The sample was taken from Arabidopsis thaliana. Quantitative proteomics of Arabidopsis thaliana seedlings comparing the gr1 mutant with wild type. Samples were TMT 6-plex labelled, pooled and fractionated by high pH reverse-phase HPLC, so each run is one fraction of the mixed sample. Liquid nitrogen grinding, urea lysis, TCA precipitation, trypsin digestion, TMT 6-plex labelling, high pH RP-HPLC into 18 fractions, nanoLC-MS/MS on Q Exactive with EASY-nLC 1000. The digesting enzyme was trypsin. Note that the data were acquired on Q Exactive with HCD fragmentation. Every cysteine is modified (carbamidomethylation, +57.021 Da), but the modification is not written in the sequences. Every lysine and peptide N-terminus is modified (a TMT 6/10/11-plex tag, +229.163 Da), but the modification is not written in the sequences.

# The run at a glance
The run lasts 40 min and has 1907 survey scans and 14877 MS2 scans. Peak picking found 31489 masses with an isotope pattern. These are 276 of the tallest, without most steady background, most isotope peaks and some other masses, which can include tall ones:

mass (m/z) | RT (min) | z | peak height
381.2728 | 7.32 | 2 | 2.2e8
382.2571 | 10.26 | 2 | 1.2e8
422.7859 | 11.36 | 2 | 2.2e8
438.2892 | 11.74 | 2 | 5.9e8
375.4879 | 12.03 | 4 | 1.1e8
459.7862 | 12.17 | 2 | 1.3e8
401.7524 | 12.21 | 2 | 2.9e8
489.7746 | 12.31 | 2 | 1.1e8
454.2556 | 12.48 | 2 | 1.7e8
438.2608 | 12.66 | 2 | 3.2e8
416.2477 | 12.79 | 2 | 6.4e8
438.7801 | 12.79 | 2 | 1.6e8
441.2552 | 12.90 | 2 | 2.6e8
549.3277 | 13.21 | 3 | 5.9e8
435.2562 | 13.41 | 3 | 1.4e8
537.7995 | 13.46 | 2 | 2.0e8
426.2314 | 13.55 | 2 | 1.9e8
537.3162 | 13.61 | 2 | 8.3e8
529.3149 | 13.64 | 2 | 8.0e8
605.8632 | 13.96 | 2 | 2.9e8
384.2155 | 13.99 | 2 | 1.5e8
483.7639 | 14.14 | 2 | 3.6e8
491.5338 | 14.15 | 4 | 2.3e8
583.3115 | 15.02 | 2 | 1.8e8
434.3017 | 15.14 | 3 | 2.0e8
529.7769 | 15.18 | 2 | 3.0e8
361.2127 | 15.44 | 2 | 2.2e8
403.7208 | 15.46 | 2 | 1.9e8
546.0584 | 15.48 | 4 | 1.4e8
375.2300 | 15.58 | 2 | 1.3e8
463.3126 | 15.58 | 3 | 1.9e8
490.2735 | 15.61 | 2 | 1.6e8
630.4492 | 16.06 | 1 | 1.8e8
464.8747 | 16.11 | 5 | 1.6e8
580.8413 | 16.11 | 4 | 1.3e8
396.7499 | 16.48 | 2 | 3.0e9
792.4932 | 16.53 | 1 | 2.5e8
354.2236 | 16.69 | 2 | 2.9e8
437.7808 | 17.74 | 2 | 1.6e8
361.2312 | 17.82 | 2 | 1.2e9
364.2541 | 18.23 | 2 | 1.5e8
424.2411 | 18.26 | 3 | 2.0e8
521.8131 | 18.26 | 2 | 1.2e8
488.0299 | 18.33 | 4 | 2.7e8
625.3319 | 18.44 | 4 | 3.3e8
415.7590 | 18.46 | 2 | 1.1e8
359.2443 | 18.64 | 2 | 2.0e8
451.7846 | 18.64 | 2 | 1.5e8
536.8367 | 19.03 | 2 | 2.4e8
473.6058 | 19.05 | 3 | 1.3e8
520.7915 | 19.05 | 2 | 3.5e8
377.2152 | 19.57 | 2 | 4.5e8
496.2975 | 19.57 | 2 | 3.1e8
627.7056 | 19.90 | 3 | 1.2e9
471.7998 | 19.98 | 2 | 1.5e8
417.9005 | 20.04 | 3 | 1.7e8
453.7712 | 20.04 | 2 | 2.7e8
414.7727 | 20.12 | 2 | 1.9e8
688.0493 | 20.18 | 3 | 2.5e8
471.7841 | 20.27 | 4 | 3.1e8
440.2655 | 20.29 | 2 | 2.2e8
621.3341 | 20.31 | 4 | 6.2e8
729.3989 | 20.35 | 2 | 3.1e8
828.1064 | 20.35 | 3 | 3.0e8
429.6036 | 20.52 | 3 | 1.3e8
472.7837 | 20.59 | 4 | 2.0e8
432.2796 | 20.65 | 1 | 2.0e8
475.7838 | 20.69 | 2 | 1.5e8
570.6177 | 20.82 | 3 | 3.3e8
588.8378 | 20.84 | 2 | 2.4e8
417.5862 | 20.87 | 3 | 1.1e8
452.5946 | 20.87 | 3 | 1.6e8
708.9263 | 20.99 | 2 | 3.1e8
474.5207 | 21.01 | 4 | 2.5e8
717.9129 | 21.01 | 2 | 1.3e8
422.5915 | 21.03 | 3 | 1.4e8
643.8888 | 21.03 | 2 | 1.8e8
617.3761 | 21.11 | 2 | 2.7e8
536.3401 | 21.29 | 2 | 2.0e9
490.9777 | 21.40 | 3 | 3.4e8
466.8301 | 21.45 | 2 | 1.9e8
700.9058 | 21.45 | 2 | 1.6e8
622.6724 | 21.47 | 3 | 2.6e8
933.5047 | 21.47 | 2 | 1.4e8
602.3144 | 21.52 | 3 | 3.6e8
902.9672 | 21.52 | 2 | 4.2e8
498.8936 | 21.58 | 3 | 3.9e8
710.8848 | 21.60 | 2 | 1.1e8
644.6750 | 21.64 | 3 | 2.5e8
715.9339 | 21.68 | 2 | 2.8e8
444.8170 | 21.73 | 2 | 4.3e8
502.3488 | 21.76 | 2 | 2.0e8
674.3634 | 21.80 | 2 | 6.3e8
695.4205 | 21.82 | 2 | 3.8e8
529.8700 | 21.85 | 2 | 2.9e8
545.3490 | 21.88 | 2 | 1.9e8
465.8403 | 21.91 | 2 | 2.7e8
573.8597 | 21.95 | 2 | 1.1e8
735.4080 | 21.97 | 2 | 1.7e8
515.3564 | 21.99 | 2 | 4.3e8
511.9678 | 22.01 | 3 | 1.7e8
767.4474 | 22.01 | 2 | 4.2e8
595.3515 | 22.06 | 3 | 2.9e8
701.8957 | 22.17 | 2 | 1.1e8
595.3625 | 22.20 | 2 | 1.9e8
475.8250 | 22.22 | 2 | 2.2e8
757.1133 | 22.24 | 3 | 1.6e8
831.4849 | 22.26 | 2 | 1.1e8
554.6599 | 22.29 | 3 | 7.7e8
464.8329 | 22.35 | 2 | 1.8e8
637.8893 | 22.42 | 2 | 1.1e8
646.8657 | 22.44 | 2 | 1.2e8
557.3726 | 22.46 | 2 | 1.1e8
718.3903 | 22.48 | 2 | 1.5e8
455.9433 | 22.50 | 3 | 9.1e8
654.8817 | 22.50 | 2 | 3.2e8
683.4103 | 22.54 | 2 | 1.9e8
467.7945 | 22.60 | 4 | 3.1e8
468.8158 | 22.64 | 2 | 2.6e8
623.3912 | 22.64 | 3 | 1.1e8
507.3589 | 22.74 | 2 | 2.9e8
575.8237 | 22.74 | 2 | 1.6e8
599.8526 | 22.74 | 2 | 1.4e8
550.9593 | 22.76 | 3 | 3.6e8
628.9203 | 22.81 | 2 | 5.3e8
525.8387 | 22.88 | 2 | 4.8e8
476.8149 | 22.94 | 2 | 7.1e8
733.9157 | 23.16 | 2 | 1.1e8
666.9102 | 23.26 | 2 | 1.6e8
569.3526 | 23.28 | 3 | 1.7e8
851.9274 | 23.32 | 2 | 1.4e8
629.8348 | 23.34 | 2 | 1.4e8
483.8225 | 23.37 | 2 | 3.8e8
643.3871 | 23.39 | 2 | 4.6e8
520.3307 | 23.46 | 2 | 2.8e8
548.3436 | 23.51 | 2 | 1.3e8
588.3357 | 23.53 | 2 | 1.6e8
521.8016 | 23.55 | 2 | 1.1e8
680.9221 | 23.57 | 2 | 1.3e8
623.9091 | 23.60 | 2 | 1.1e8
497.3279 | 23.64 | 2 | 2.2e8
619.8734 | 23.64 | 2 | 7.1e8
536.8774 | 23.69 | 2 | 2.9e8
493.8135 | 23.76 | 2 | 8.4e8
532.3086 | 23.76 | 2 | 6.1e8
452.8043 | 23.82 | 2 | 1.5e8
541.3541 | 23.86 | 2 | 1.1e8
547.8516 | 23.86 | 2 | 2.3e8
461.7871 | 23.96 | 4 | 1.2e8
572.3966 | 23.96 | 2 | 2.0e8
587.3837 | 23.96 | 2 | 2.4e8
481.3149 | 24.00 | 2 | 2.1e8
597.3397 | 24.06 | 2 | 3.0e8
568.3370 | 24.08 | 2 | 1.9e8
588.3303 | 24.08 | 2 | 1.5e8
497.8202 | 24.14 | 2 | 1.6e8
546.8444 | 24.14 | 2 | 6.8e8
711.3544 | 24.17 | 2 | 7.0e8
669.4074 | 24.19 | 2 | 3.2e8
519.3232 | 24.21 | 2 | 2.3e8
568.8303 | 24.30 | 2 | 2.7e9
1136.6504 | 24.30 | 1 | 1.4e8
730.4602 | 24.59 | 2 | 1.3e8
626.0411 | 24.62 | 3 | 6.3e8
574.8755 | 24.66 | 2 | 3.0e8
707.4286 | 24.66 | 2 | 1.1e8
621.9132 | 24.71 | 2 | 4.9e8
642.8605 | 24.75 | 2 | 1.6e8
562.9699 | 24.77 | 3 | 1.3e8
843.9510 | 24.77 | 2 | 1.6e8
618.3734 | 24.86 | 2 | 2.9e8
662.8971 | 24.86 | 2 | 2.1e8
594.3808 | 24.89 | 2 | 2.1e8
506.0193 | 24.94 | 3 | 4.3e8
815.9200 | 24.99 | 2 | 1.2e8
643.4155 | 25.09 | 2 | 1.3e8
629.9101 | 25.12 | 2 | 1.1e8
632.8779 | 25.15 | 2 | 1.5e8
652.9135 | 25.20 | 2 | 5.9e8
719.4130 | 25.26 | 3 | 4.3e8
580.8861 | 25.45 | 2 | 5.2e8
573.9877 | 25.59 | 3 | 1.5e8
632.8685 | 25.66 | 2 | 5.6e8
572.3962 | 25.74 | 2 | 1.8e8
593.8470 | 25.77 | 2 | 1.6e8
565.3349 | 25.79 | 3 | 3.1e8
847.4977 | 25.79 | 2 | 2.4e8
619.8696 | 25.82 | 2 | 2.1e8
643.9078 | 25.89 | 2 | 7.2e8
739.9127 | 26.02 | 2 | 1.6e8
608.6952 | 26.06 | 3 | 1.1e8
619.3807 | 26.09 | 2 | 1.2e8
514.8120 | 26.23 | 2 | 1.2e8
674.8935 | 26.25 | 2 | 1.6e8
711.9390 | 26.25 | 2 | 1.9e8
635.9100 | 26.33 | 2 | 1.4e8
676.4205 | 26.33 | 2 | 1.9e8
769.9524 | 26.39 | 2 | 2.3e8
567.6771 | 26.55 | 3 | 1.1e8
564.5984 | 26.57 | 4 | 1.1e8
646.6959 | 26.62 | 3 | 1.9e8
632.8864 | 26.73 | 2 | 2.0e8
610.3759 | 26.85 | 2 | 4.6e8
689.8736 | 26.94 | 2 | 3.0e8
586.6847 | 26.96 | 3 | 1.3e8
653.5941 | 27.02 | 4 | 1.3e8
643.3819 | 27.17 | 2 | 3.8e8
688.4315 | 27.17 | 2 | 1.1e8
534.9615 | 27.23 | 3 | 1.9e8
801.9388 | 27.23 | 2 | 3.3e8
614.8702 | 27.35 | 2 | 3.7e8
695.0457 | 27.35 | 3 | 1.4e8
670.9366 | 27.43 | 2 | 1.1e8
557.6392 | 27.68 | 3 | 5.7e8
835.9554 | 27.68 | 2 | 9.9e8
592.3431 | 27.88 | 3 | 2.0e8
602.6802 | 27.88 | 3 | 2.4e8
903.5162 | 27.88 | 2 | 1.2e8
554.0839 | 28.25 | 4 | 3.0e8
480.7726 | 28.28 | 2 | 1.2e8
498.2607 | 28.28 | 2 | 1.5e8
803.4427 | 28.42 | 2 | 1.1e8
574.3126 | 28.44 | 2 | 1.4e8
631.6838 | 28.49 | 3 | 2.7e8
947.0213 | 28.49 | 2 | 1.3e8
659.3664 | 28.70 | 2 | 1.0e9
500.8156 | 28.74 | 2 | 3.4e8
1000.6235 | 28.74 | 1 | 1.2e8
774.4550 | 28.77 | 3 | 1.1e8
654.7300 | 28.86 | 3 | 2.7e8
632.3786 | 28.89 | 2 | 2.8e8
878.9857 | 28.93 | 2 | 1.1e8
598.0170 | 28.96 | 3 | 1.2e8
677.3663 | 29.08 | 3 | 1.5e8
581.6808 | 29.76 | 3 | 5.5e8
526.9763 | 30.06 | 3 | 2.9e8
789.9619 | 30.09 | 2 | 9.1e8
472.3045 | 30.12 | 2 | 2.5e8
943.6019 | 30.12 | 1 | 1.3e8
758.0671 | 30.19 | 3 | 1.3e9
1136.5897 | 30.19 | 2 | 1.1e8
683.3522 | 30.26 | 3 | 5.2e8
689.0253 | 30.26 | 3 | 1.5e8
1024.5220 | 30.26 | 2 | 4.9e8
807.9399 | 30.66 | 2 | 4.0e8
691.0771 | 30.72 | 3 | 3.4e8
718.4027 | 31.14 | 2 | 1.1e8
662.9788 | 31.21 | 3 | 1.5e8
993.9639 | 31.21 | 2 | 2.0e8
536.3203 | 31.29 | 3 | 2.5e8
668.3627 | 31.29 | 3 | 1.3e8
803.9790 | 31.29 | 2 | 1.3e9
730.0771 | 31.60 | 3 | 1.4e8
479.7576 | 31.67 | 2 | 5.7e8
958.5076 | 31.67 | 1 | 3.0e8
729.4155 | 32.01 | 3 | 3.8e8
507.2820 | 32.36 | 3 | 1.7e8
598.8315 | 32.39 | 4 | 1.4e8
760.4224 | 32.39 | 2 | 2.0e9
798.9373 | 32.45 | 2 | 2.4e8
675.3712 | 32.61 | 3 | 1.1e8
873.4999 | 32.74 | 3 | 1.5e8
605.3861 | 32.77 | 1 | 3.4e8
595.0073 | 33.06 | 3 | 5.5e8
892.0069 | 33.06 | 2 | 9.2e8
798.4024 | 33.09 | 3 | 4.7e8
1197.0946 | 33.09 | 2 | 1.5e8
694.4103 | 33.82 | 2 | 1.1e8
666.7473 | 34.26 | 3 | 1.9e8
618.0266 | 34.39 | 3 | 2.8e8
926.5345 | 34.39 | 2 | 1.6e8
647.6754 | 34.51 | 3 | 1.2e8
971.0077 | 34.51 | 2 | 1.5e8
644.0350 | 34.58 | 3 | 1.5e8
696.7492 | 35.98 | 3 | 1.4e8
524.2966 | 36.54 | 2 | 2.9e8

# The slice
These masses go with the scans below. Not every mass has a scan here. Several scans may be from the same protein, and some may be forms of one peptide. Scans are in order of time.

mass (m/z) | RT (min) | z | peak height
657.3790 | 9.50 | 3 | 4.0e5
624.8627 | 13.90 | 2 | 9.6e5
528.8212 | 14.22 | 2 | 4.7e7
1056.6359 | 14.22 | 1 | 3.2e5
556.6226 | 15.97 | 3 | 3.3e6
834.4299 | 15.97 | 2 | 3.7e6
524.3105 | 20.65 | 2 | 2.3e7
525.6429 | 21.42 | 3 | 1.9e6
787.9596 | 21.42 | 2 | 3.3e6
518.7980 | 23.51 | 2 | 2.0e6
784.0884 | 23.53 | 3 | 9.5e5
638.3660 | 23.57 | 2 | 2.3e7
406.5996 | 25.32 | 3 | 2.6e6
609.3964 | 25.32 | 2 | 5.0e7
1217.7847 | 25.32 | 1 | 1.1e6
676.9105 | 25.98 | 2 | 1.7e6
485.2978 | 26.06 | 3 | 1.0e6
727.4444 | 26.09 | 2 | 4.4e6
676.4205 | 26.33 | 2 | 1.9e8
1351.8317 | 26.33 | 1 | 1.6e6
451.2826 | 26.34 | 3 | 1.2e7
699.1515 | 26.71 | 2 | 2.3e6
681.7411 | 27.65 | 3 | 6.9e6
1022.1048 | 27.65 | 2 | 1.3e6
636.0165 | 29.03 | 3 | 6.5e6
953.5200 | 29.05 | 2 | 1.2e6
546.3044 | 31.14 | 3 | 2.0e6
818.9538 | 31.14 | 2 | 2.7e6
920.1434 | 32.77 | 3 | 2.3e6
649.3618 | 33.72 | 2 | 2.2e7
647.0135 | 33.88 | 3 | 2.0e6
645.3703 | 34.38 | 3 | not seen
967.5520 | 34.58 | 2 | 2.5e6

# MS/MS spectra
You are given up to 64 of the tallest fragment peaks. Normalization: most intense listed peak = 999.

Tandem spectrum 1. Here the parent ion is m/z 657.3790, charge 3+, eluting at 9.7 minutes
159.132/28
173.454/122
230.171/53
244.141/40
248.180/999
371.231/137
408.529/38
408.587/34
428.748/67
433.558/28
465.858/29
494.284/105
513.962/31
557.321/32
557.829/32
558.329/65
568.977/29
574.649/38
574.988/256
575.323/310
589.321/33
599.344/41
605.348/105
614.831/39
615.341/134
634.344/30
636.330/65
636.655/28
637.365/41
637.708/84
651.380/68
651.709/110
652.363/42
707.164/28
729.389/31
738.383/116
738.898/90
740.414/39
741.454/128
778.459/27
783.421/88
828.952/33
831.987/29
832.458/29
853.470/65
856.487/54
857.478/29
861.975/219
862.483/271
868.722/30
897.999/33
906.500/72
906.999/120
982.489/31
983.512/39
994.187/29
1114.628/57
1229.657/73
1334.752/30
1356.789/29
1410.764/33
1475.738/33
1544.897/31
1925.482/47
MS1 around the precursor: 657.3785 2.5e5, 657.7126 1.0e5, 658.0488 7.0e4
Marked peaks: none
Proposed peptide: no confident match

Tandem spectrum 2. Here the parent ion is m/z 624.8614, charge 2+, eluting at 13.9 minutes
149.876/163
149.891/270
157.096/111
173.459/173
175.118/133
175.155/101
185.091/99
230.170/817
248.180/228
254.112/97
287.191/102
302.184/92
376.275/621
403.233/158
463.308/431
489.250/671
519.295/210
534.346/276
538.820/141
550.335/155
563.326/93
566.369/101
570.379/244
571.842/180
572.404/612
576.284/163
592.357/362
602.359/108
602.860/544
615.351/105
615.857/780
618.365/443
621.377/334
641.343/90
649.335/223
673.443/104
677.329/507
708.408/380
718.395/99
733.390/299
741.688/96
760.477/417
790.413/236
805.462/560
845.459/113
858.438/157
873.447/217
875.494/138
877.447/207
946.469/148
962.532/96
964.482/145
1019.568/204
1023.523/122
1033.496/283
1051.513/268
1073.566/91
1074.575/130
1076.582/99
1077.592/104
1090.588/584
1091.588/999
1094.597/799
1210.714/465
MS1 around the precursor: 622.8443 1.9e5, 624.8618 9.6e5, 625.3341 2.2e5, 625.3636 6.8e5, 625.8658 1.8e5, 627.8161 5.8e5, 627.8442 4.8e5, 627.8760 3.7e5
Marked peaks: 376.275 y1 +K | 673.443 y4 +TPV | 760.477 y5 +S | 875.494 y6 +D | 962.532 y7 +S | 287.191 b1 +G | 489.250 b3 +SD | 576.284 b4 +S | 677.329 b5 +T | 873.447 b7 +PV | 649.335 a5 | 845.459 a7 | 615.857 prec-18^2 | 230.170 intact tag
Proposed peptide: GSDSTPVK
Chance of being right: 0.99

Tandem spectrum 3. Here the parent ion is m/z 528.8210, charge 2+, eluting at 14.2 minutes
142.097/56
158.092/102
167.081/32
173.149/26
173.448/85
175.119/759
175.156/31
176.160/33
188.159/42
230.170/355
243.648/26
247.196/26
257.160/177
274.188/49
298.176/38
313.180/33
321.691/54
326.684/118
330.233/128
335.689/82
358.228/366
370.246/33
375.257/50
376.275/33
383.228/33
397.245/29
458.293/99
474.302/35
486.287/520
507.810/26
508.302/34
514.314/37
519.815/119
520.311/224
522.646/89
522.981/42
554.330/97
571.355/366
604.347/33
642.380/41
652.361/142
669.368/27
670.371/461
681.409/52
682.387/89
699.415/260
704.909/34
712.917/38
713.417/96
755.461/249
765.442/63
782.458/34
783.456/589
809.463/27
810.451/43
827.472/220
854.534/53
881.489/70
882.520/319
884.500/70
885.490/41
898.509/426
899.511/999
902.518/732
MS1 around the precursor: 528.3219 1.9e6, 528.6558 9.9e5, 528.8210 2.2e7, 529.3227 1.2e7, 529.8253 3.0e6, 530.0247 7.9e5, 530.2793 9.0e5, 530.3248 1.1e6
Marked peaks: 175.119 y1 +R | 274.188 y2 +V | 474.302 y4 +SI | 571.355 y5 +P | 699.415 y6 +Q | 358.228 b1 +Q | 486.287 b2 +Q | 670.371 b4 +PS | 783.456 b5 +I | 882.520 b6 +V | 158.092 y1-17 | 257.160 y2-17 | 370.246 y3-17 | 554.330 y5-17 | 681.409 y6-18 | 682.387 y6-17 | 652.361 b4-18 | 765.442 b5-18 | 330.233 a1 | 458.293 a2 | 642.380 a4 | 755.461 a5 | 854.534 a6 | 519.815 prec-18^2 | 520.311 prec-17^2 | 298.176 PSI internal | 397.245 PSIV internal | 230.170 intact tag
Proposed peptide: QQPSIVR
Chance of being right: 0.99

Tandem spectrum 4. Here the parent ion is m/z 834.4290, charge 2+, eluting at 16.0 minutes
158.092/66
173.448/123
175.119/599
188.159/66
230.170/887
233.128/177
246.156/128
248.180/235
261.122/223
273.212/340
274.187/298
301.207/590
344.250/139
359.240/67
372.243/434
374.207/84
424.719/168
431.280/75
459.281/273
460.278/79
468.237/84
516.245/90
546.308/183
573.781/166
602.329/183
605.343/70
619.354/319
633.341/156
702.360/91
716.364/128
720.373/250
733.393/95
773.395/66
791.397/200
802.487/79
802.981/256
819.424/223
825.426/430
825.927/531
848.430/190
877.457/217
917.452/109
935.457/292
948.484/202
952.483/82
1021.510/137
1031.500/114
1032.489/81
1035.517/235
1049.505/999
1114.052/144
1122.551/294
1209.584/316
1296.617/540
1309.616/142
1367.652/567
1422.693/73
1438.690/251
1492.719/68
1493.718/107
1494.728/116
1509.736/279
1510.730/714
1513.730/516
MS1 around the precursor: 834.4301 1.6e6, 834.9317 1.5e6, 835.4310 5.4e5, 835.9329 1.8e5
Marked peaks: 175.119 y1 +R | 246.156 y2 +A | 359.240 y3 +I | 619.354 y5 +PY | 733.393 y6 +N | 877.457 y8 +GS | 948.484 y9 +A | 1035.517 y10 +S | 1122.551 y11 +S | 1209.584 y12 +S | 1296.617 y13 +S | 1367.652 y14 +A | 301.207 b1 +A | 372.243 b2 +A | 459.281 b3 +S | 546.308 b4 +S | 633.341 b5 +S | 720.373 b6 +S | 848.430 b8 +AG | 935.457 b9 +S | 1049.505 b10 +N | 1309.616 b12 +PY | 1422.693 b13 +I | 158.092 y1-17 | 602.329 y5-17 | 716.364 y6-17 | 702.360 b6-18 | 773.395 b7-18 | 917.452 b9-18 | 1031.500 b10-18 | 1032.489 b10-17 | 273.212 a1 | 344.250 a2 | 431.280 a3 | 605.343 a5 | 1021.510 a10 | 825.426 prec-18^2 | 825.927 prec-17^2 | 233.128 PY-28 internal | 261.122 PY internal | 374.207 PYI internal | 230.170 intact tag
Proposed peptide: AASSSSAGSNPYIAR
Chance of being right: 0.99

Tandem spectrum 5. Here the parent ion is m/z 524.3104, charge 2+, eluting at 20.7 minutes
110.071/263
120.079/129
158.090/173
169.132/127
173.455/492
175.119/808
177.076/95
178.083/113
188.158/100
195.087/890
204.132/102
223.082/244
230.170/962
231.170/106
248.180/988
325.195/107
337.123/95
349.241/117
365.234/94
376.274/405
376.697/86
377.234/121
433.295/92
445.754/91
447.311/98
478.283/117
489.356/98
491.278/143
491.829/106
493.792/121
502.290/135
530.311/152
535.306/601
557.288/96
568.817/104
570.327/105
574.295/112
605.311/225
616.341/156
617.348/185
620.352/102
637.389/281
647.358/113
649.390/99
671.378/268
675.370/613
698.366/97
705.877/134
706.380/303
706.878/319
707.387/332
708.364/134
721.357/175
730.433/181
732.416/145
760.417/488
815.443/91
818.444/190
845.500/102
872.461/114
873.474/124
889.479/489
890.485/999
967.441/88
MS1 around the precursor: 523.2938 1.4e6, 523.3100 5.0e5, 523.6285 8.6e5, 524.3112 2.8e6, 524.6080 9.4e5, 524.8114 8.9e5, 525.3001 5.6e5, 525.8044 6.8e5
Marked peaks: 175.119 y1 +R | 570.327 y5 | 671.378 y6 +T | 377.234 b1 +F | 478.283 b2 +T | 535.306 b3 +G | 760.417 b5 +PQ | 158.090 y1-17 | 349.241 a1 | 732.416 a5 | 120.079 Imm-F | 230.170 intact tag
Proposed peptide: FTGPQIR
Chance of being right: 0.90

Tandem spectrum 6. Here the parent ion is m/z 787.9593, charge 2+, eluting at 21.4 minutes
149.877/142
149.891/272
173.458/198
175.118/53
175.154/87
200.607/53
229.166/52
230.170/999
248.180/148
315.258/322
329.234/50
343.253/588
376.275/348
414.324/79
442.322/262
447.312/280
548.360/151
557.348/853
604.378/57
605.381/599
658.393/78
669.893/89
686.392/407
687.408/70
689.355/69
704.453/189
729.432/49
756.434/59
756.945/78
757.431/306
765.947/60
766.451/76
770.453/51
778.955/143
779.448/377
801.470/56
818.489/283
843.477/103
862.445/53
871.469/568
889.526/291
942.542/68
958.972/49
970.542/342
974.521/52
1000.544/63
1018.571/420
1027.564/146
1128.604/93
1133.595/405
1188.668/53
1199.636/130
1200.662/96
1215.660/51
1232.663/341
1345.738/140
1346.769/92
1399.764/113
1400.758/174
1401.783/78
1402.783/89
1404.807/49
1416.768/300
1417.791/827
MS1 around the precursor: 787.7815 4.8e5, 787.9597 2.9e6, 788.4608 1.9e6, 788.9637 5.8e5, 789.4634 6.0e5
Marked peaks: 376.275 y1 +K | 447.312 y2 +A | 548.360 y3 +T | 605.381 y4 +G | 704.453 y5 +V | 818.489 y6 +N | 889.526 y7 +A | 1018.571 y8 +E | 1133.595 y9 +D | 1232.663 y10 +V | 343.253 b1 +L | 442.322 b2 +V | 557.348 b3 +D | 686.392 b4 +E | 757.431 b5 +A | 871.469 b6 +N | 970.542 b7 +V | 1027.564 b8 +G | 1128.604 b9 +T | 1199.636 b10 +A | 801.470 y6-17 | 315.258 a1 | 414.324 a2 | 658.393 a4 | 729.432 a5 | 843.477 a6 | 942.542 a7 | 778.955 prec-18^2 | 779.448 prec-17^2 | 230.170 intact tag
Proposed peptide: LVDEANVGTAK
Chance of being right: 0.99

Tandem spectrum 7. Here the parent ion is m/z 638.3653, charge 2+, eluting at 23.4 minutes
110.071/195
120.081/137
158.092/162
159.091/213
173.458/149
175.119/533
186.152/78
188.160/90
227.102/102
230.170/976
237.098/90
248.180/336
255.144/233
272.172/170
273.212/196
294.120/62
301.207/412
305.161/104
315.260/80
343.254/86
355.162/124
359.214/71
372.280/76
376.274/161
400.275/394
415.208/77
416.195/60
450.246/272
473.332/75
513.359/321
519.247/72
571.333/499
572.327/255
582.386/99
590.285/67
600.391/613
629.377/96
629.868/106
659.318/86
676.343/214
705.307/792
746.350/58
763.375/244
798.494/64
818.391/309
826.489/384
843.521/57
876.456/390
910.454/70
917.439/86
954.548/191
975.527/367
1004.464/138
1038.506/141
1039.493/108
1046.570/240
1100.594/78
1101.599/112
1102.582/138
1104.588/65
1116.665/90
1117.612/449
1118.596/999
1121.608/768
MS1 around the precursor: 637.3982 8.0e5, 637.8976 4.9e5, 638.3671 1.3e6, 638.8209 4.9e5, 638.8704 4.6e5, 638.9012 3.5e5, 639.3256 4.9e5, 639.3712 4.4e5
Marked peaks: 175.119 y1 +R | 450.246 y3 +QF | 676.343 y5 +PE | 763.375 y6 +S | 876.456 y7 +L | 975.527 y8 +V | 301.207 b1 +A | 400.275 b2 +V | 513.359 b3 +L | 600.391 b4 +S | 826.489 b6 +PE | 954.548 b7 +Q | 158.092 y1-17 | 305.161 y2-17 | 659.318 y5-17 | 746.350 y6-17 | 582.386 b4-18 | 273.212 a1 | 372.280 a2 | 798.494 a6 | 355.162 PEQ internal | 120.081 Imm-F | 230.170 intact tag
Proposed peptide: AVLSPEQFR
Chance of being right: 0.99

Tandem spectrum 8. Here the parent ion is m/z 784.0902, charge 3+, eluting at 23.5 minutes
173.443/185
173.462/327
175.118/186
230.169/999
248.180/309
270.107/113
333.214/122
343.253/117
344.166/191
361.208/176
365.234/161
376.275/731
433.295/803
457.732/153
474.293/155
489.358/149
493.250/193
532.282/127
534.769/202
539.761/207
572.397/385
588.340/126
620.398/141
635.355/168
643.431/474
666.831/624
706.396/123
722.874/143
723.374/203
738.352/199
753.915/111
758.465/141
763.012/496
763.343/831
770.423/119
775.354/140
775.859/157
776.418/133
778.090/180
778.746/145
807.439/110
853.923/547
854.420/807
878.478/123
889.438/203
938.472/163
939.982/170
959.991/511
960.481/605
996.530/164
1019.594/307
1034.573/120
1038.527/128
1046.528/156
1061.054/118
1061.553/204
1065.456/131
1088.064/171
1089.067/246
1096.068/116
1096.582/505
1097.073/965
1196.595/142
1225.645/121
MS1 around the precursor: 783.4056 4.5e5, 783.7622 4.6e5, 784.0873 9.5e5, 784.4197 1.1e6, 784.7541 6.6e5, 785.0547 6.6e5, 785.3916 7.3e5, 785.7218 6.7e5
Marked peaks: 376.275 y1 +K | 572.397 y3 +PV | 643.431 y4 +A | 758.465 y5 +D | 1034.573 y7 +EF | 722.874 b8^2 | 853.923 b10^2 +FD | 889.438 b11^2 +A | 778.090 prec-17^3 | 230.169 intact tag | 723.374 b8^2 isotope | 854.420 b10^2 isotope
Proposed peptide: SEYGKEYEFDAPVK at M+1
Chance of being right: 0.80

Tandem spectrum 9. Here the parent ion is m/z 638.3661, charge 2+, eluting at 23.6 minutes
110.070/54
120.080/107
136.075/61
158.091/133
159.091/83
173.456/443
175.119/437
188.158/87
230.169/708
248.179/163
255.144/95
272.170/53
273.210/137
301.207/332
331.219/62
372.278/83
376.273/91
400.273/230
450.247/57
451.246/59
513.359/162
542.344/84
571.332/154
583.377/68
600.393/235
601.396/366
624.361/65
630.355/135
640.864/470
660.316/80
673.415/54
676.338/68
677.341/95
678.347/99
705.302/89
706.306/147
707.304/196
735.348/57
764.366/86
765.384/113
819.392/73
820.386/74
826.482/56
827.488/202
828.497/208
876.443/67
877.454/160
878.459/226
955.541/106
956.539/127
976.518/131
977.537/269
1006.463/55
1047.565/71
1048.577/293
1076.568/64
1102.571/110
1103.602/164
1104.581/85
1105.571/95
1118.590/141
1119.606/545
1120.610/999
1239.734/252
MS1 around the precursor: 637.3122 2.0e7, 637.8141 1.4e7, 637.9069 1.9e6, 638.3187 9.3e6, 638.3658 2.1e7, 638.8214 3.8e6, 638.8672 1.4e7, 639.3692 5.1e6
The same precursor as scan 7 and at about the same time. The peaks in common include scan 7's b2, b3, b4, b6, y1, y3, y5 and y7.
Marked peaks: 175.119 y1 +R | 450.247 y3 +QF | 676.338 y5 +PE | 876.443 y7 +LS | 301.207 b1 +A | 400.273 b2 +V | 513.359 b3 +L | 600.393 b4 +S | 826.482 b6 +PE | 158.091 y1-17 | 273.210 a1 | 372.278 a2 | 120.080 Imm-F | 230.169 intact tag
Proposed peptide: AVLSPEQFR
Chance of being right: 0.98

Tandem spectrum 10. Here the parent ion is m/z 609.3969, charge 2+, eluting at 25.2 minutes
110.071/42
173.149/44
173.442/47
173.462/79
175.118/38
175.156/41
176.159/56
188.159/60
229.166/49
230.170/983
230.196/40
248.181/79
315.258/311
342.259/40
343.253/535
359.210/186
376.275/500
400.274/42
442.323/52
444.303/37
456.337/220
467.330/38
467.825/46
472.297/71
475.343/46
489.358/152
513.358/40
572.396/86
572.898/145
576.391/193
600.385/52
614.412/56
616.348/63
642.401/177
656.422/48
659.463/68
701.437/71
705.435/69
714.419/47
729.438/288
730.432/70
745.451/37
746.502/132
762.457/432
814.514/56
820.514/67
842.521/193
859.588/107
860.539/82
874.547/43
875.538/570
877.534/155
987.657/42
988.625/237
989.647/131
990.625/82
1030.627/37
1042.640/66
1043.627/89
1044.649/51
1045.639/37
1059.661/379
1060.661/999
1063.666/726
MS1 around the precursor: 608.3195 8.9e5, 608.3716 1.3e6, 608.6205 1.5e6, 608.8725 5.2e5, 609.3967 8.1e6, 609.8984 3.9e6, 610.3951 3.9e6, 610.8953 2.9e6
Marked peaks: 376.275 y1 +K | 489.358 y2 +I | 576.391 y3 +S | 705.435 y4 +E | 762.457 y5 +G | 875.538 y6 +L | 343.253 b1 +I | 456.337 b2 +L | 513.358 b3 +G | 642.401 b4 +E | 729.438 b5 +S | 842.521 b6 +I | 315.258 a1 | 701.437 a5 | 600.385 prec-18^2 | 230.170 intact tag
Proposed peptide: ILGESIK
Chance of being right: 0.99

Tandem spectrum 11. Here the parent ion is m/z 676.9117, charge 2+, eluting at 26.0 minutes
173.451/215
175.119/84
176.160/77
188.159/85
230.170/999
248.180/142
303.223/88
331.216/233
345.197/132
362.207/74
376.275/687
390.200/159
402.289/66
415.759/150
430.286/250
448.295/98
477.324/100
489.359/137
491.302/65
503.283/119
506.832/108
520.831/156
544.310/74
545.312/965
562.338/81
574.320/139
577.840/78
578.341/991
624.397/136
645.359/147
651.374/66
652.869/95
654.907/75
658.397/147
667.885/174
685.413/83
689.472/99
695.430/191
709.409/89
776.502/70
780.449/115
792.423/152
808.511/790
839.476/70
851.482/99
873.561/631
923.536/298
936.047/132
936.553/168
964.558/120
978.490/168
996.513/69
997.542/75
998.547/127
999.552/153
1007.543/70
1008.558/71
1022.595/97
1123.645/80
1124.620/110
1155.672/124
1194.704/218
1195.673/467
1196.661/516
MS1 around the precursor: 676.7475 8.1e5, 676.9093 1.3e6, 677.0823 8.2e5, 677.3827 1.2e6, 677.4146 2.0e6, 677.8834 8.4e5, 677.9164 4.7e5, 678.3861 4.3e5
Marked peaks: 376.275 y1 +K | 477.324 y2 +T | 624.397 y3 +F | 695.430 y4 +A | 808.511 y5 +L | 923.536 y6 +N[Deamidated] | 1022.595 y7 +V | 331.216 b1 +T | 430.286 b2 +V | 545.312 b3 +N[Deamidated] | 658.397 b4 +L | 303.223 a1 | 402.289 a2 | 230.170 intact tag
Proposed peptide: TVN[Deamidated]LAFTK
Chance of being right: 0.99

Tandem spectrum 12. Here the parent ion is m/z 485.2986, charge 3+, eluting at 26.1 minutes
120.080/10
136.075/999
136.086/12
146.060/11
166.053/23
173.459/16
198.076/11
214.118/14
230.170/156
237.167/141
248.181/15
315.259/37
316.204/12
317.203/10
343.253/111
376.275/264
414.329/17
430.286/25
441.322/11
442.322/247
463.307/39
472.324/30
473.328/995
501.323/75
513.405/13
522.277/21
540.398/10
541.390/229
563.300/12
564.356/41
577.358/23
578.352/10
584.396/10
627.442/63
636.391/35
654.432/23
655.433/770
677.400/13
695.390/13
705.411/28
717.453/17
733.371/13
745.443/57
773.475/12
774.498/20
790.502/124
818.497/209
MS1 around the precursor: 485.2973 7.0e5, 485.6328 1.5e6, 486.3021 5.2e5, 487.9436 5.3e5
Marked peaks: 376.275 y1 +K | 473.328 y2 +P | 237.167 y2^2 | 636.391 y3 +Y | 343.253 b1 +I | 442.322 b2 +V | 541.390 b3 +V | 655.433 b4 +N | 818.497 b5 +Y | 315.259 a1 | 414.329 a2 | 627.442 a4 | 790.502 a5 | 214.118 VN internal | 136.075 Imm-Y | 230.170 intact tag
Proposed peptide: IVVNYYPK
Chance of being right: 0.99

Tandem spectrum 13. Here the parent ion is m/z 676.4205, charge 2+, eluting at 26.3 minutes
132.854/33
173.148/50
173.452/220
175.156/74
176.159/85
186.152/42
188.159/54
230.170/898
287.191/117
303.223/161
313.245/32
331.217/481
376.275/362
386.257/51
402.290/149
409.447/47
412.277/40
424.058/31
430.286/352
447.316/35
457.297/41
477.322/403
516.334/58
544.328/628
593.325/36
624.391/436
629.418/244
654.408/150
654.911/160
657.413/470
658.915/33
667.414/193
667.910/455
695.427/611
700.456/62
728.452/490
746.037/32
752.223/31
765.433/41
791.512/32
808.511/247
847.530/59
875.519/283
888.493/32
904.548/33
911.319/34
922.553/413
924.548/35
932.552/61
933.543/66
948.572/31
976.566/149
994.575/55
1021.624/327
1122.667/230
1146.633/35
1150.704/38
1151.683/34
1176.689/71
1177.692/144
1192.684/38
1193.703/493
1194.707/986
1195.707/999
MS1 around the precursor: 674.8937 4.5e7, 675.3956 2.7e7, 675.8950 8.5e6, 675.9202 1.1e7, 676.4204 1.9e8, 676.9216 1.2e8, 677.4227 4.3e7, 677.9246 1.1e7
Relative to scan 11, this peptide measures about 0.98 Da lighter. The peaks in common include scan 11's b1, b2, y1, y2, y3, y4 and y5. Shifted by that mass: that scan's b3 to 544.328, b4 to 657.413, y6 to 922.553, y7 to 1021.624.
Marked peaks: 376.275 y1 +K | 477.322 y2 +T | 624.391 y3 +F | 695.427 y4 +A | 808.511 y5 +L | 922.553 y6 +N | 1021.624 y7 +V | 331.217 b1 +T | 430.286 b2 +V | 544.328 b3 +N | 657.413 b4 +L | 728.452 b5 +A | 875.519 b6 +F | 976.566 b7 +T | 904.548 y6-18 | 412.277 b2-18 | 303.223 a1 | 402.290 a2 | 516.334 a3 | 629.418 a4 | 700.456 a5 | 948.572 a7 | 667.414 prec-18^2 | 667.910 prec-17^2 | 230.170 intact tag
Proposed peptide: TVNLAFTK
Chance of being right: 0.99

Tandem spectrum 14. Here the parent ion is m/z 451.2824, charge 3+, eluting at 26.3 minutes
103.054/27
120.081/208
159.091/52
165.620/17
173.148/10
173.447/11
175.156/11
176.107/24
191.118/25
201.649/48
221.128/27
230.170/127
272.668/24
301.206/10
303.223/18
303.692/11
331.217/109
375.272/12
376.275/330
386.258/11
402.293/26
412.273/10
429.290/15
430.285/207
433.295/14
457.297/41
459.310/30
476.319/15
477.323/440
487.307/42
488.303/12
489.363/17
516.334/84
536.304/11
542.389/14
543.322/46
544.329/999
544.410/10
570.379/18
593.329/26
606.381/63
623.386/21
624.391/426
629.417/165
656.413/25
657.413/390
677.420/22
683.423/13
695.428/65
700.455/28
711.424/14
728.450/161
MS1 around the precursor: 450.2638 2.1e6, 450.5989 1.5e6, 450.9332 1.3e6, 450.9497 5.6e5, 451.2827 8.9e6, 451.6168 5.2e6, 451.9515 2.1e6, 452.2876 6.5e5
The same neutral mass as scan 13, at another charge and at about the same time. Shared peaks include that scan's b2, b3, b4, b5, y1, y2, y3 and y4.
Marked peaks: 376.275 y1 +K | 477.323 y2 +T | 624.391 y3 +F | 695.428 y4 +A | 331.217 b1 +T | 430.285 b2 +V | 544.329 b3 +N | 657.413 b4 +L | 728.450 b5 +A | 459.310 y2-18 | 606.381 y3-18 | 303.692 y3-18^2 | 677.420 y4-18 | 412.273 b2-18 | 711.424 b5-17 | 303.223 a1 | 402.293 a2 | 516.334 a3 | 629.417 a4 | 700.455 a5 | 120.081 Imm-F | 230.170 intact tag
Proposed peptide: TVNLAFTK
Chance of being right: 0.99

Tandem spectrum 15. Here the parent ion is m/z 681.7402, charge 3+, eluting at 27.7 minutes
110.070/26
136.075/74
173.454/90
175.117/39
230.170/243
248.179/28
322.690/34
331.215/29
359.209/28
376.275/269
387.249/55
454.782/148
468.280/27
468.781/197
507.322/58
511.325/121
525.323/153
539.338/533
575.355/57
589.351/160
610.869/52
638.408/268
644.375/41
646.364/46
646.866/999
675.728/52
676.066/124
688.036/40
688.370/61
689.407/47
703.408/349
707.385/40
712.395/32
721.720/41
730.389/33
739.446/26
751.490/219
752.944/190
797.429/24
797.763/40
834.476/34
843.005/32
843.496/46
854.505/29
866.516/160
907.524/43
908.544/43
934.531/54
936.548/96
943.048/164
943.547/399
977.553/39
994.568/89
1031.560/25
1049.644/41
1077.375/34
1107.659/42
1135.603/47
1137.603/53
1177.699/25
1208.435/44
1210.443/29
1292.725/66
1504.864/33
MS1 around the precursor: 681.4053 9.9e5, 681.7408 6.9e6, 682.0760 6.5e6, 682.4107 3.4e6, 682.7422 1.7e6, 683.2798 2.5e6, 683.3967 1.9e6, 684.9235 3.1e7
Marked peaks: 376.275 y1 +K | 539.338 y2 +Y | 638.408 y3 +V | 751.490 y4 +L | 866.516 y5 +D | 994.568 y6 +Q | 1107.659 y7 +L | 843.005 y10^2 +KGY | 359.209 b1 +E | 387.249 b3^2 +KG | 936.548 b4 +Y | 468.781 b4^2 | 1049.644 b5 +L | 525.323 b5^2 | 1177.699 b6 +Q | 589.351 b6^2 | 1292.725 b7 +D | 646.866 b7^2 | 703.408 b8^2 +L | 1504.864 b9 +V | 752.944 b9^2 | 834.476 b10^2 +Y | 977.553 y6-17 | 331.215 a1 | 676.066 prec-17^3 | 136.075 Imm-Y | 230.170 intact tag
Proposed peptide: EKGYLQDLVYK
Chance of being right: 0.99

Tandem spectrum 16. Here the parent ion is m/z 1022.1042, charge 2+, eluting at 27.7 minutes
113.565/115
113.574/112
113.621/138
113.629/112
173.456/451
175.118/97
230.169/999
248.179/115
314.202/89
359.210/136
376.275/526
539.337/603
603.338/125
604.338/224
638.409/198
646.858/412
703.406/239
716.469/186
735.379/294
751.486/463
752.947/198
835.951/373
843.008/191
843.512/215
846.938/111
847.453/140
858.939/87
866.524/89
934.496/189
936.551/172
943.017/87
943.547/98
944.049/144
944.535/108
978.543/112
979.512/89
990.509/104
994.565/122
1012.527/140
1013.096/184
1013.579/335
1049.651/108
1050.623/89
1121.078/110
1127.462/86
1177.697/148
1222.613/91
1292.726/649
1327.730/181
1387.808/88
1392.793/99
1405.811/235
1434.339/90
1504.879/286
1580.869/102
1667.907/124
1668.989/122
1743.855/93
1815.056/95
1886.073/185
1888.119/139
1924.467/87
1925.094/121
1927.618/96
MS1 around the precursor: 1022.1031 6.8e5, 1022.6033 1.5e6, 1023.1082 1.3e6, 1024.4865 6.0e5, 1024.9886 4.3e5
Same neutral mass as scan 15, in a different charge state and at about the same time. Shared peaks include scan 15's b9^2, y1, y2, y3, y4, y5, y6 and y10^2.
Marked peaks: 376.275 y1 +K | 539.337 y2 +Y | 638.409 y3 +V | 751.486 y4 +L | 866.524 y5 +D | 994.565 y6 +Q | 1327.730 y9 +GYL | 843.008 y10^2 +K | 359.210 b1 +E | 716.469 b2 +K | 936.551 b4 +GY | 1049.651 b5 +L | 1177.697 b6 +Q | 1292.726 b7 +D | 646.858 b7^2 | 1405.811 b8 +L | 703.406 b8^2 | 1504.879 b9 +V | 752.947 b9^2 | 1387.808 b8-18 | 1013.096 prec-18^2 | 1013.579 prec-17^2 | 230.169 intact tag | 843.512 y10^2 isotope
Proposed peptide: EKGYLQDLVYK
Chance of being right: 0.99

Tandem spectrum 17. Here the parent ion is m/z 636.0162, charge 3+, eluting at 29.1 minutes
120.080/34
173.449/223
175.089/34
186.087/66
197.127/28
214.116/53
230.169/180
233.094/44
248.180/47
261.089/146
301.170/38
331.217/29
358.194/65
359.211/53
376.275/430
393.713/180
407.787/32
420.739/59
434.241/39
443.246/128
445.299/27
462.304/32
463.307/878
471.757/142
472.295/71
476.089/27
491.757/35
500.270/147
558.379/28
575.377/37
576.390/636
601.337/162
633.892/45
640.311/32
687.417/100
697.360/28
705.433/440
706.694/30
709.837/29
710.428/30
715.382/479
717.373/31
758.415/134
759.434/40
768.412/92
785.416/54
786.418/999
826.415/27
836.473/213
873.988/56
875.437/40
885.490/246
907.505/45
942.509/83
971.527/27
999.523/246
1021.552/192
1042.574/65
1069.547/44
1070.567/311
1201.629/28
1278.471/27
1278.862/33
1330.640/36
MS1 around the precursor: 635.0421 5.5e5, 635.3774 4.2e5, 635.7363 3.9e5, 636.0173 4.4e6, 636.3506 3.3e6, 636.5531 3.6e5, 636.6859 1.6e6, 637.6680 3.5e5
Marked peaks: 376.275 y1 +K | 463.307 y2 +S | 576.390 y3 +L | 705.433 y4 +E | 836.473 y5 +M | 907.505 y6 +A | 1021.552 y8 +GG | 359.211 b1 +E | 472.295 b2 +I | 601.337 b3 +E | 715.382 b4 +N | 786.418 b5 +A | 885.490 b6 +V | 942.509 b7 +G | 999.523 b8 +G | 1070.567 b9 +A | 1330.640 b11 +ME | 445.299 y2-18 | 558.379 y3-18 | 687.417 y4-18 | 768.412 b5-18 | 331.217 a1 | 1042.574 a9 | 186.087 NA internal | 214.116 VGG internal | 233.094 ME-28 internal | 261.089 ME internal | 230.169 intact tag
Proposed peptide: EIENAVGGAMELSK
Chance of being right: 0.99

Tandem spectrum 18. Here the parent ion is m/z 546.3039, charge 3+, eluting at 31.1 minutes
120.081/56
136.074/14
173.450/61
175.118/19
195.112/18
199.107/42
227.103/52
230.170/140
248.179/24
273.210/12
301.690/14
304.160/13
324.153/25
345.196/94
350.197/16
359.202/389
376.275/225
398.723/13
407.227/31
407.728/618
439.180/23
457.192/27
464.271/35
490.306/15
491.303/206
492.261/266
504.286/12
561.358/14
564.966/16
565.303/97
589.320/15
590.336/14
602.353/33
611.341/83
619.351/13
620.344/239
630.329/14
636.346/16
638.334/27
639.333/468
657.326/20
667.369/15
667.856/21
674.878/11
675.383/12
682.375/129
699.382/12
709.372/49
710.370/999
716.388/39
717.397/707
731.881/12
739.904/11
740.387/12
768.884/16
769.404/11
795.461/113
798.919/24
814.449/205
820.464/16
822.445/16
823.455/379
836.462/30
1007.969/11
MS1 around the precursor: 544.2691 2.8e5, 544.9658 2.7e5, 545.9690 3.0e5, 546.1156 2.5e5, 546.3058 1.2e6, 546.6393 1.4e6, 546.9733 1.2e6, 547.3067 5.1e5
Marked peaks: 376.275 y1 +K | 491.303 y2 +D | 620.344 y3 +E | 717.397 y4 +P | 359.202 y4^2 | 814.449 y5 +P | 407.728 y5^2 | 464.271 y6^2 +L | 345.196 b1 +D | 492.261 b2 +F | 639.333 b3 +F | 710.370 b4 +A | 823.455 b5 +L | 699.382 y4-18 | 350.197 y4-18^2 | 398.723 y5-18^2 | 611.341 a3 | 682.375 a4 | 795.461 a5 | 195.112 PP internal | 199.107 PE-28 internal | 227.103 PE internal | 324.153 PPE internal | 439.180 PPED internal | 120.081 Imm-F | 230.170 intact tag
Proposed peptide: DFFALPPEDK
Chance of being right: 0.99

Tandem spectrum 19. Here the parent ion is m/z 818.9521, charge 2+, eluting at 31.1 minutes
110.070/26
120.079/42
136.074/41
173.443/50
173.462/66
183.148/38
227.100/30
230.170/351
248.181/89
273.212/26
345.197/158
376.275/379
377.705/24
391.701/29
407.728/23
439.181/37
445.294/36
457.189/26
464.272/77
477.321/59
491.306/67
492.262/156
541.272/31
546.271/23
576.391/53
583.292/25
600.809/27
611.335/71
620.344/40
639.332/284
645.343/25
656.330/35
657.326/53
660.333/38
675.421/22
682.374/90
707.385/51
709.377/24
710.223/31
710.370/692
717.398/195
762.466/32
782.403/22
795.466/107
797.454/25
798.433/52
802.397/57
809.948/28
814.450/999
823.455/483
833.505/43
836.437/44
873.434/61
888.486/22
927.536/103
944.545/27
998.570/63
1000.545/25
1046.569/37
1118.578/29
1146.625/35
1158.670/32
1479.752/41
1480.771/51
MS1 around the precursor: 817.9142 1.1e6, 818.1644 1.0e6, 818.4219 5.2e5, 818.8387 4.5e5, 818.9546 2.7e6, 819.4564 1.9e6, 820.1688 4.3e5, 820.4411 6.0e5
The same neutral mass as scan 18, in a different charge state and at about the same time. Shared peaks include scan 18's b5, y1, y2, y3, y4, y5, y5^2 and y6^2.
Marked peaks: 376.275 y1 +K | 491.306 y2 +D | 620.344 y3 +E | 717.398 y4 +P | 814.450 y5 +P | 407.728 y5^2 | 927.536 y6 +L | 464.272 y6^2 | 998.570 y7 +A | 345.197 b1 +D | 492.262 b2 +F | 639.332 b3 +F | 710.370 b4 +A | 823.455 b5 +L | 611.335 a3 | 682.374 a4 | 809.948 prec-18^2 | 227.100 PE internal | 439.181 PPED internal | 120.079 Imm-F | 230.170 intact tag
Proposed peptide: DFFALPPEDK
Chance of being right: 0.99

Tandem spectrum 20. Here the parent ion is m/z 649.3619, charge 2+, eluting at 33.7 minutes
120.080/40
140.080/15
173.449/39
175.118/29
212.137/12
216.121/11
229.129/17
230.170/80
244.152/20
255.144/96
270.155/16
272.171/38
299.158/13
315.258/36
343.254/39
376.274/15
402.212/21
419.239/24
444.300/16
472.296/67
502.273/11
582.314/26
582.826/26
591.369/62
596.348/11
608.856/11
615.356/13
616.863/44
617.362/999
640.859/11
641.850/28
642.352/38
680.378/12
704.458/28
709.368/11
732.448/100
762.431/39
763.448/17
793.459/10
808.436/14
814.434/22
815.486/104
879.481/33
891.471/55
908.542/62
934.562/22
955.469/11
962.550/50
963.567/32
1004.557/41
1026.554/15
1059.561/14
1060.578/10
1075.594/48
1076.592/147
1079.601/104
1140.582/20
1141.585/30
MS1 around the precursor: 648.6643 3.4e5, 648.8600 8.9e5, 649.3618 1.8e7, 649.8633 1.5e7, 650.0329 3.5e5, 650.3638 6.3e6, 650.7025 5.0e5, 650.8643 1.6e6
Marked peaks: 175.118 y1 +R | 272.171 y2 +P | 419.239 y3 +F | 955.469 y7 | 343.254 b1 +L | 472.296 b2 +E | 732.448 b4 +FL | 879.481 b5 +M[Oxidation] | 1026.554 b6 +F | 255.144 y2-17 | 402.212 y3-17 | 502.273 y4-64 | 615.356 y5-64 | 762.431 y6-64 | 891.471 y7-64 | 815.486 b5-64 | 962.550 b6-64 | 315.258 a1 | 444.300 a2 | 591.369 a3 | 704.458 a4 | 617.362 prec-64^2 | 120.080 Imm-F | 230.170 intact tag
Proposed peptide: LEFLM[Oxidation]FPR
Chance of being right: 0.80
Alternatives: IEFLM[Oxidation]FPR 0.20
The sequence fits with Ile and with Leu.

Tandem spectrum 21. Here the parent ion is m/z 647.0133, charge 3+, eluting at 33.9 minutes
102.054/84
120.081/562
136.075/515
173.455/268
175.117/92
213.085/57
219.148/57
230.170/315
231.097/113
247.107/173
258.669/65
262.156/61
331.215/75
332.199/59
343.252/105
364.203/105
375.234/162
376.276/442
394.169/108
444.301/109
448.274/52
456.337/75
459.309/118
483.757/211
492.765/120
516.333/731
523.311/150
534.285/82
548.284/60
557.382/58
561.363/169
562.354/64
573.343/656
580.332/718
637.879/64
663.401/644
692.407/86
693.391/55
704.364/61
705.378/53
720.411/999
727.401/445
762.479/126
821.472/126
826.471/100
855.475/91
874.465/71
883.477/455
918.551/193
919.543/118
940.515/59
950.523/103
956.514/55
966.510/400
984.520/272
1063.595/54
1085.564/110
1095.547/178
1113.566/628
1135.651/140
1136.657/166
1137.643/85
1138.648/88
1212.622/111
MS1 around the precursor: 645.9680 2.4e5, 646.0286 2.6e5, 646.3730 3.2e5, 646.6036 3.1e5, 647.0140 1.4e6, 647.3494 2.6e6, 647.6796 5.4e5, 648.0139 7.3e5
Marked peaks: 376.276 y1 +K | 523.311 y2 +M[Oxidation] | 262.156 y2^2 | 580.332 y3 +G | 727.401 y4 +F | 364.203 y4^2 | 826.471 y5 +V | 331.215 b1 +T | 444.301 b2 +I | 573.343 b3 +E | 720.411 b4 +F | 883.477 b5 +Y | 984.520 b6 +T | 1113.566 b7 +E | 1212.622 b8 +V | 459.309 y2-64 | 516.333 y3-64 | 663.401 y4-64 | 966.510 b6-18 | 1095.547 b7-18 | 855.475 a5 | 1085.564 a7 | 213.085 TE-18 internal | 231.097 TE internal | 102.054 Imm-E | 120.081 Imm-F | 136.075 Imm-Y | 230.170 intact tag
Proposed peptide: TIEFYTEVFGM[Oxidation]K
Chance of being right: 0.99

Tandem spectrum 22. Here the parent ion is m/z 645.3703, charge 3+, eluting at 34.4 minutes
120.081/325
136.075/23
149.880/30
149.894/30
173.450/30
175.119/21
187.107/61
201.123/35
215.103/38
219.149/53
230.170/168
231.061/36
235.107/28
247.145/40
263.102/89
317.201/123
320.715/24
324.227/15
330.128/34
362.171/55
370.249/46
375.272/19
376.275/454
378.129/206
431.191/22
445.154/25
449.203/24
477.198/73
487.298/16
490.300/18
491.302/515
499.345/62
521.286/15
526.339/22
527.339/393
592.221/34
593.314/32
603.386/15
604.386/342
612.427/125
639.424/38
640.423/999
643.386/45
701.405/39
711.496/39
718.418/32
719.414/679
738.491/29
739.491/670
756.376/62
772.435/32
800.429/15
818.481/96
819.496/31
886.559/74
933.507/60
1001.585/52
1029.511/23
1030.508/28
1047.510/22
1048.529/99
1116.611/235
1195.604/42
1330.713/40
Marked peaks: 376.275 y1 +K | 491.302 y2 +D | 604.386 y3 +I | 719.414 y4 +D | 818.481 y5 +V | 933.507 y6 +D | 1048.529 y7 +D | 1195.604 y8 +F | 317.201 b1 +S | 527.339 b3 +PI | 640.423 b4 +I | 739.491 b5 +V | 886.559 b6 +F | 1001.585 b7 +D | 1116.611 b8 +D | 1330.713 b10 +VD | 701.405 y4-18 | 499.345 a3 | 612.427 a4 | 711.496 a5 | 187.107 DV-28 internal | 215.103 DV internal | 219.149 VF-28 internal | 231.061 DD internal | 235.107 FD-28 internal | 247.145 VF internal | 263.102 FD internal | 324.227 PII internal | 330.128 DDV internal | 362.171 VFD internal | 378.129 FDD internal | 445.154 DDVD internal | 477.198 VFDD internal | 120.081 Imm-F | 230.170 intact tag
Proposed peptide: SPIIVFDDVDIDK
Chance of being right: 0.70
Alternatives: SPLIVFDDVDLDK 0.30
The sequence fits with Ile and with Leu.

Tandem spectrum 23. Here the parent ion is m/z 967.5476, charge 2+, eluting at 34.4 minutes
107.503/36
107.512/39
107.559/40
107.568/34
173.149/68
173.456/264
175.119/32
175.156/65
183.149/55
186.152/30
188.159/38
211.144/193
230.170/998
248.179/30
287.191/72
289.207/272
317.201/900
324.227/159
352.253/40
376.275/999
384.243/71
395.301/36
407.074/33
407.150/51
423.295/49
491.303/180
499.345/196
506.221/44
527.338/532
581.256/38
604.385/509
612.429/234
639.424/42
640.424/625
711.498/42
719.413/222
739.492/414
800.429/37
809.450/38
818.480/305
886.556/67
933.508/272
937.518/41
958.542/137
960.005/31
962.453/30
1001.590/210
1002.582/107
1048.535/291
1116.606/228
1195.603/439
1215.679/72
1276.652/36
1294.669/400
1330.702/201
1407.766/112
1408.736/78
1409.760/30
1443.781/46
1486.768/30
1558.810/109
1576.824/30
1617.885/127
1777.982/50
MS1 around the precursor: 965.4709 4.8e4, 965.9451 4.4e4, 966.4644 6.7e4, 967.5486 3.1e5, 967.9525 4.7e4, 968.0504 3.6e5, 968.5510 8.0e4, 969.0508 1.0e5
Marked peaks: 376.275 y1 +K | 491.303 y2 +D | 604.385 y3 +I | 719.413 y4 +D | 818.480 y5 +V | 933.508 y6 +D | 1048.535 y7 +D | 1195.603 y8 +F | 1294.669 y9 +V | 1407.766 y10 +I | 1617.885 y12 +PI | 809.450 y12^2 | 317.201 b1 +S | 527.338 b3 +PI | 640.424 b4 +I | 739.492 b5 +V | 886.556 b6 +F | 1001.590 b7 +D | 1116.606 b8 +D | 1215.679 b9 +V | 1330.702 b10 +D | 1443.781 b11 +I | 1558.810 b12 +D | 1276.652 y9-18 | 289.207 a1 | 499.345 a3 | 612.429 a4 | 711.498 a5 | 958.542 prec-18^2 | 183.149 PI-28 internal | 211.144 PI internal | 324.227 PII internal | 423.295 PIIV internal | 230.170 intact tag
Proposed peptide: SPIIVFDDVDIDK
Chance of being right: 0.70
Alternatives: SPLIVFDDVDLDK 0.30
The sequence fits with Ile and with Leu.

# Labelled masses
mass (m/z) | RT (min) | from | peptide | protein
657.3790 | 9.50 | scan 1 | unknown | -
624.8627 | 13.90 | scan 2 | GSDSTPVK | GEM
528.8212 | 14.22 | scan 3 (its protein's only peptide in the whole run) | QQPSIVR | RPL15A (or a close relative) (rests on one peptide)
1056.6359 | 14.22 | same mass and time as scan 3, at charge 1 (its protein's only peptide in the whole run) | QQPSIVR | RPL15A (or a close relative) (rests on one peptide)
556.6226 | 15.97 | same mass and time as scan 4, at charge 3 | AASSSSAGSNPYIAR | GEM
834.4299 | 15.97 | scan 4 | AASSSSAGSNPYIAR | GEM
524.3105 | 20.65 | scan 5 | FTGPQIR | XK2
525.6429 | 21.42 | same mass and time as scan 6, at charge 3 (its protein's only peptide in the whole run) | LVDEANVGTAK | ADT3 (rests on one peptide)
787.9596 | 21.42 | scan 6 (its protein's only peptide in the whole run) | LVDEANVGTAK | ADT3 (rests on one peptide)
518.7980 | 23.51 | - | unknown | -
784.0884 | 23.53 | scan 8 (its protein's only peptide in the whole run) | SEYGKEYEFDAPVK at M+1 (uncertain) | DEGP9, if the peptide is right (rests on one peptide)
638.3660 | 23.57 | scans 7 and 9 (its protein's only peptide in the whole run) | AVLSPEQFR | MSRB4 (or a close relative) (rests on one peptide)
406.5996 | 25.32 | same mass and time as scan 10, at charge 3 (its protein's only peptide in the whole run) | ILGESIK | MAM3 (rests on one peptide)
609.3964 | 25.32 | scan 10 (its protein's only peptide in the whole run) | ILGESIK | MAM3 (rests on one peptide)
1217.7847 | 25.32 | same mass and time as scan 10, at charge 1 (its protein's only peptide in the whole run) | ILGESIK | MAM3 (rests on one peptide)
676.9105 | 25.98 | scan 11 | TVN[Deamidated]LAFTK | At4g02530
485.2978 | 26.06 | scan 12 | IVVNYYPK | F3H
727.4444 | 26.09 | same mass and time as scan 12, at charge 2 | IVVNYYPK | F3H
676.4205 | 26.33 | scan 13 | TVNLAFTK | At4g02530
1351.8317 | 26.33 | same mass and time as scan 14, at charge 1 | TVNLAFTK | At4g02530
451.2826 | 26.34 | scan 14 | TVNLAFTK | At4g02530
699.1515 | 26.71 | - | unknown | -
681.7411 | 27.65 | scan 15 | EKGYLQDLVYK | At4g02530
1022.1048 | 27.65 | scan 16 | EKGYLQDLVYK | At4g02530
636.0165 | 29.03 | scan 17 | EIENAVGGAMELSK | XK2
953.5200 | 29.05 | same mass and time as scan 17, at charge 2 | EIENAVGGAMELSK | XK2
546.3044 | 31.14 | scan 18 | DFFALPPEDK | F3H
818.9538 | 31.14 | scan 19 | DFFALPPEDK | F3H
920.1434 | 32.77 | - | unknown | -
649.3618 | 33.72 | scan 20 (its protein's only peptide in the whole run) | LEFLM[Oxidation]FPR (I or L uncertain) | At1g29880 (rests on one peptide)
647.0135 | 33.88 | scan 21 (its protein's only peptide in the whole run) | TIEFYTEVFGM[Oxidation]K | GLX1 (rests on one peptide)
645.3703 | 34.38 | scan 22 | SPIIVFDDVDIDK (I or L uncertain) | ALDH10A9 (or a close relative)
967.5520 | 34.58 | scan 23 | SPIIVFDDVDIDK (I or L uncertain) | ALDH10A9 (or a close relative)

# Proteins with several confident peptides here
- Scans 2 and 4: 2 peptides of GLABRA2 expression modulator (GEM, Q8S8F8). These scans cover residues 50-57 and 87-101 of its 299 residues.
- Scans 5 and 17: 2 peptides of Xylulose kinase 2 (XK2, Q949W8). These scans cover residues 151-164 and 174-180 of its 558 residues.
- Scans 11, 13, 14, 15 and 16: 2 peptides of Thylakoid lumenal 16.5 kDa protein, chloroplastic (At4g02530, O22773). These scans cover residues 108-118 and 149-156 of its 216 residues.
- Scans 12, 18 and 19: 2 peptides of Naringenin,2-oxoglutarate 3-dioxygenase (F3H, Q9S818). These scans cover residues 91-100 and 197-204 of its 358 residues.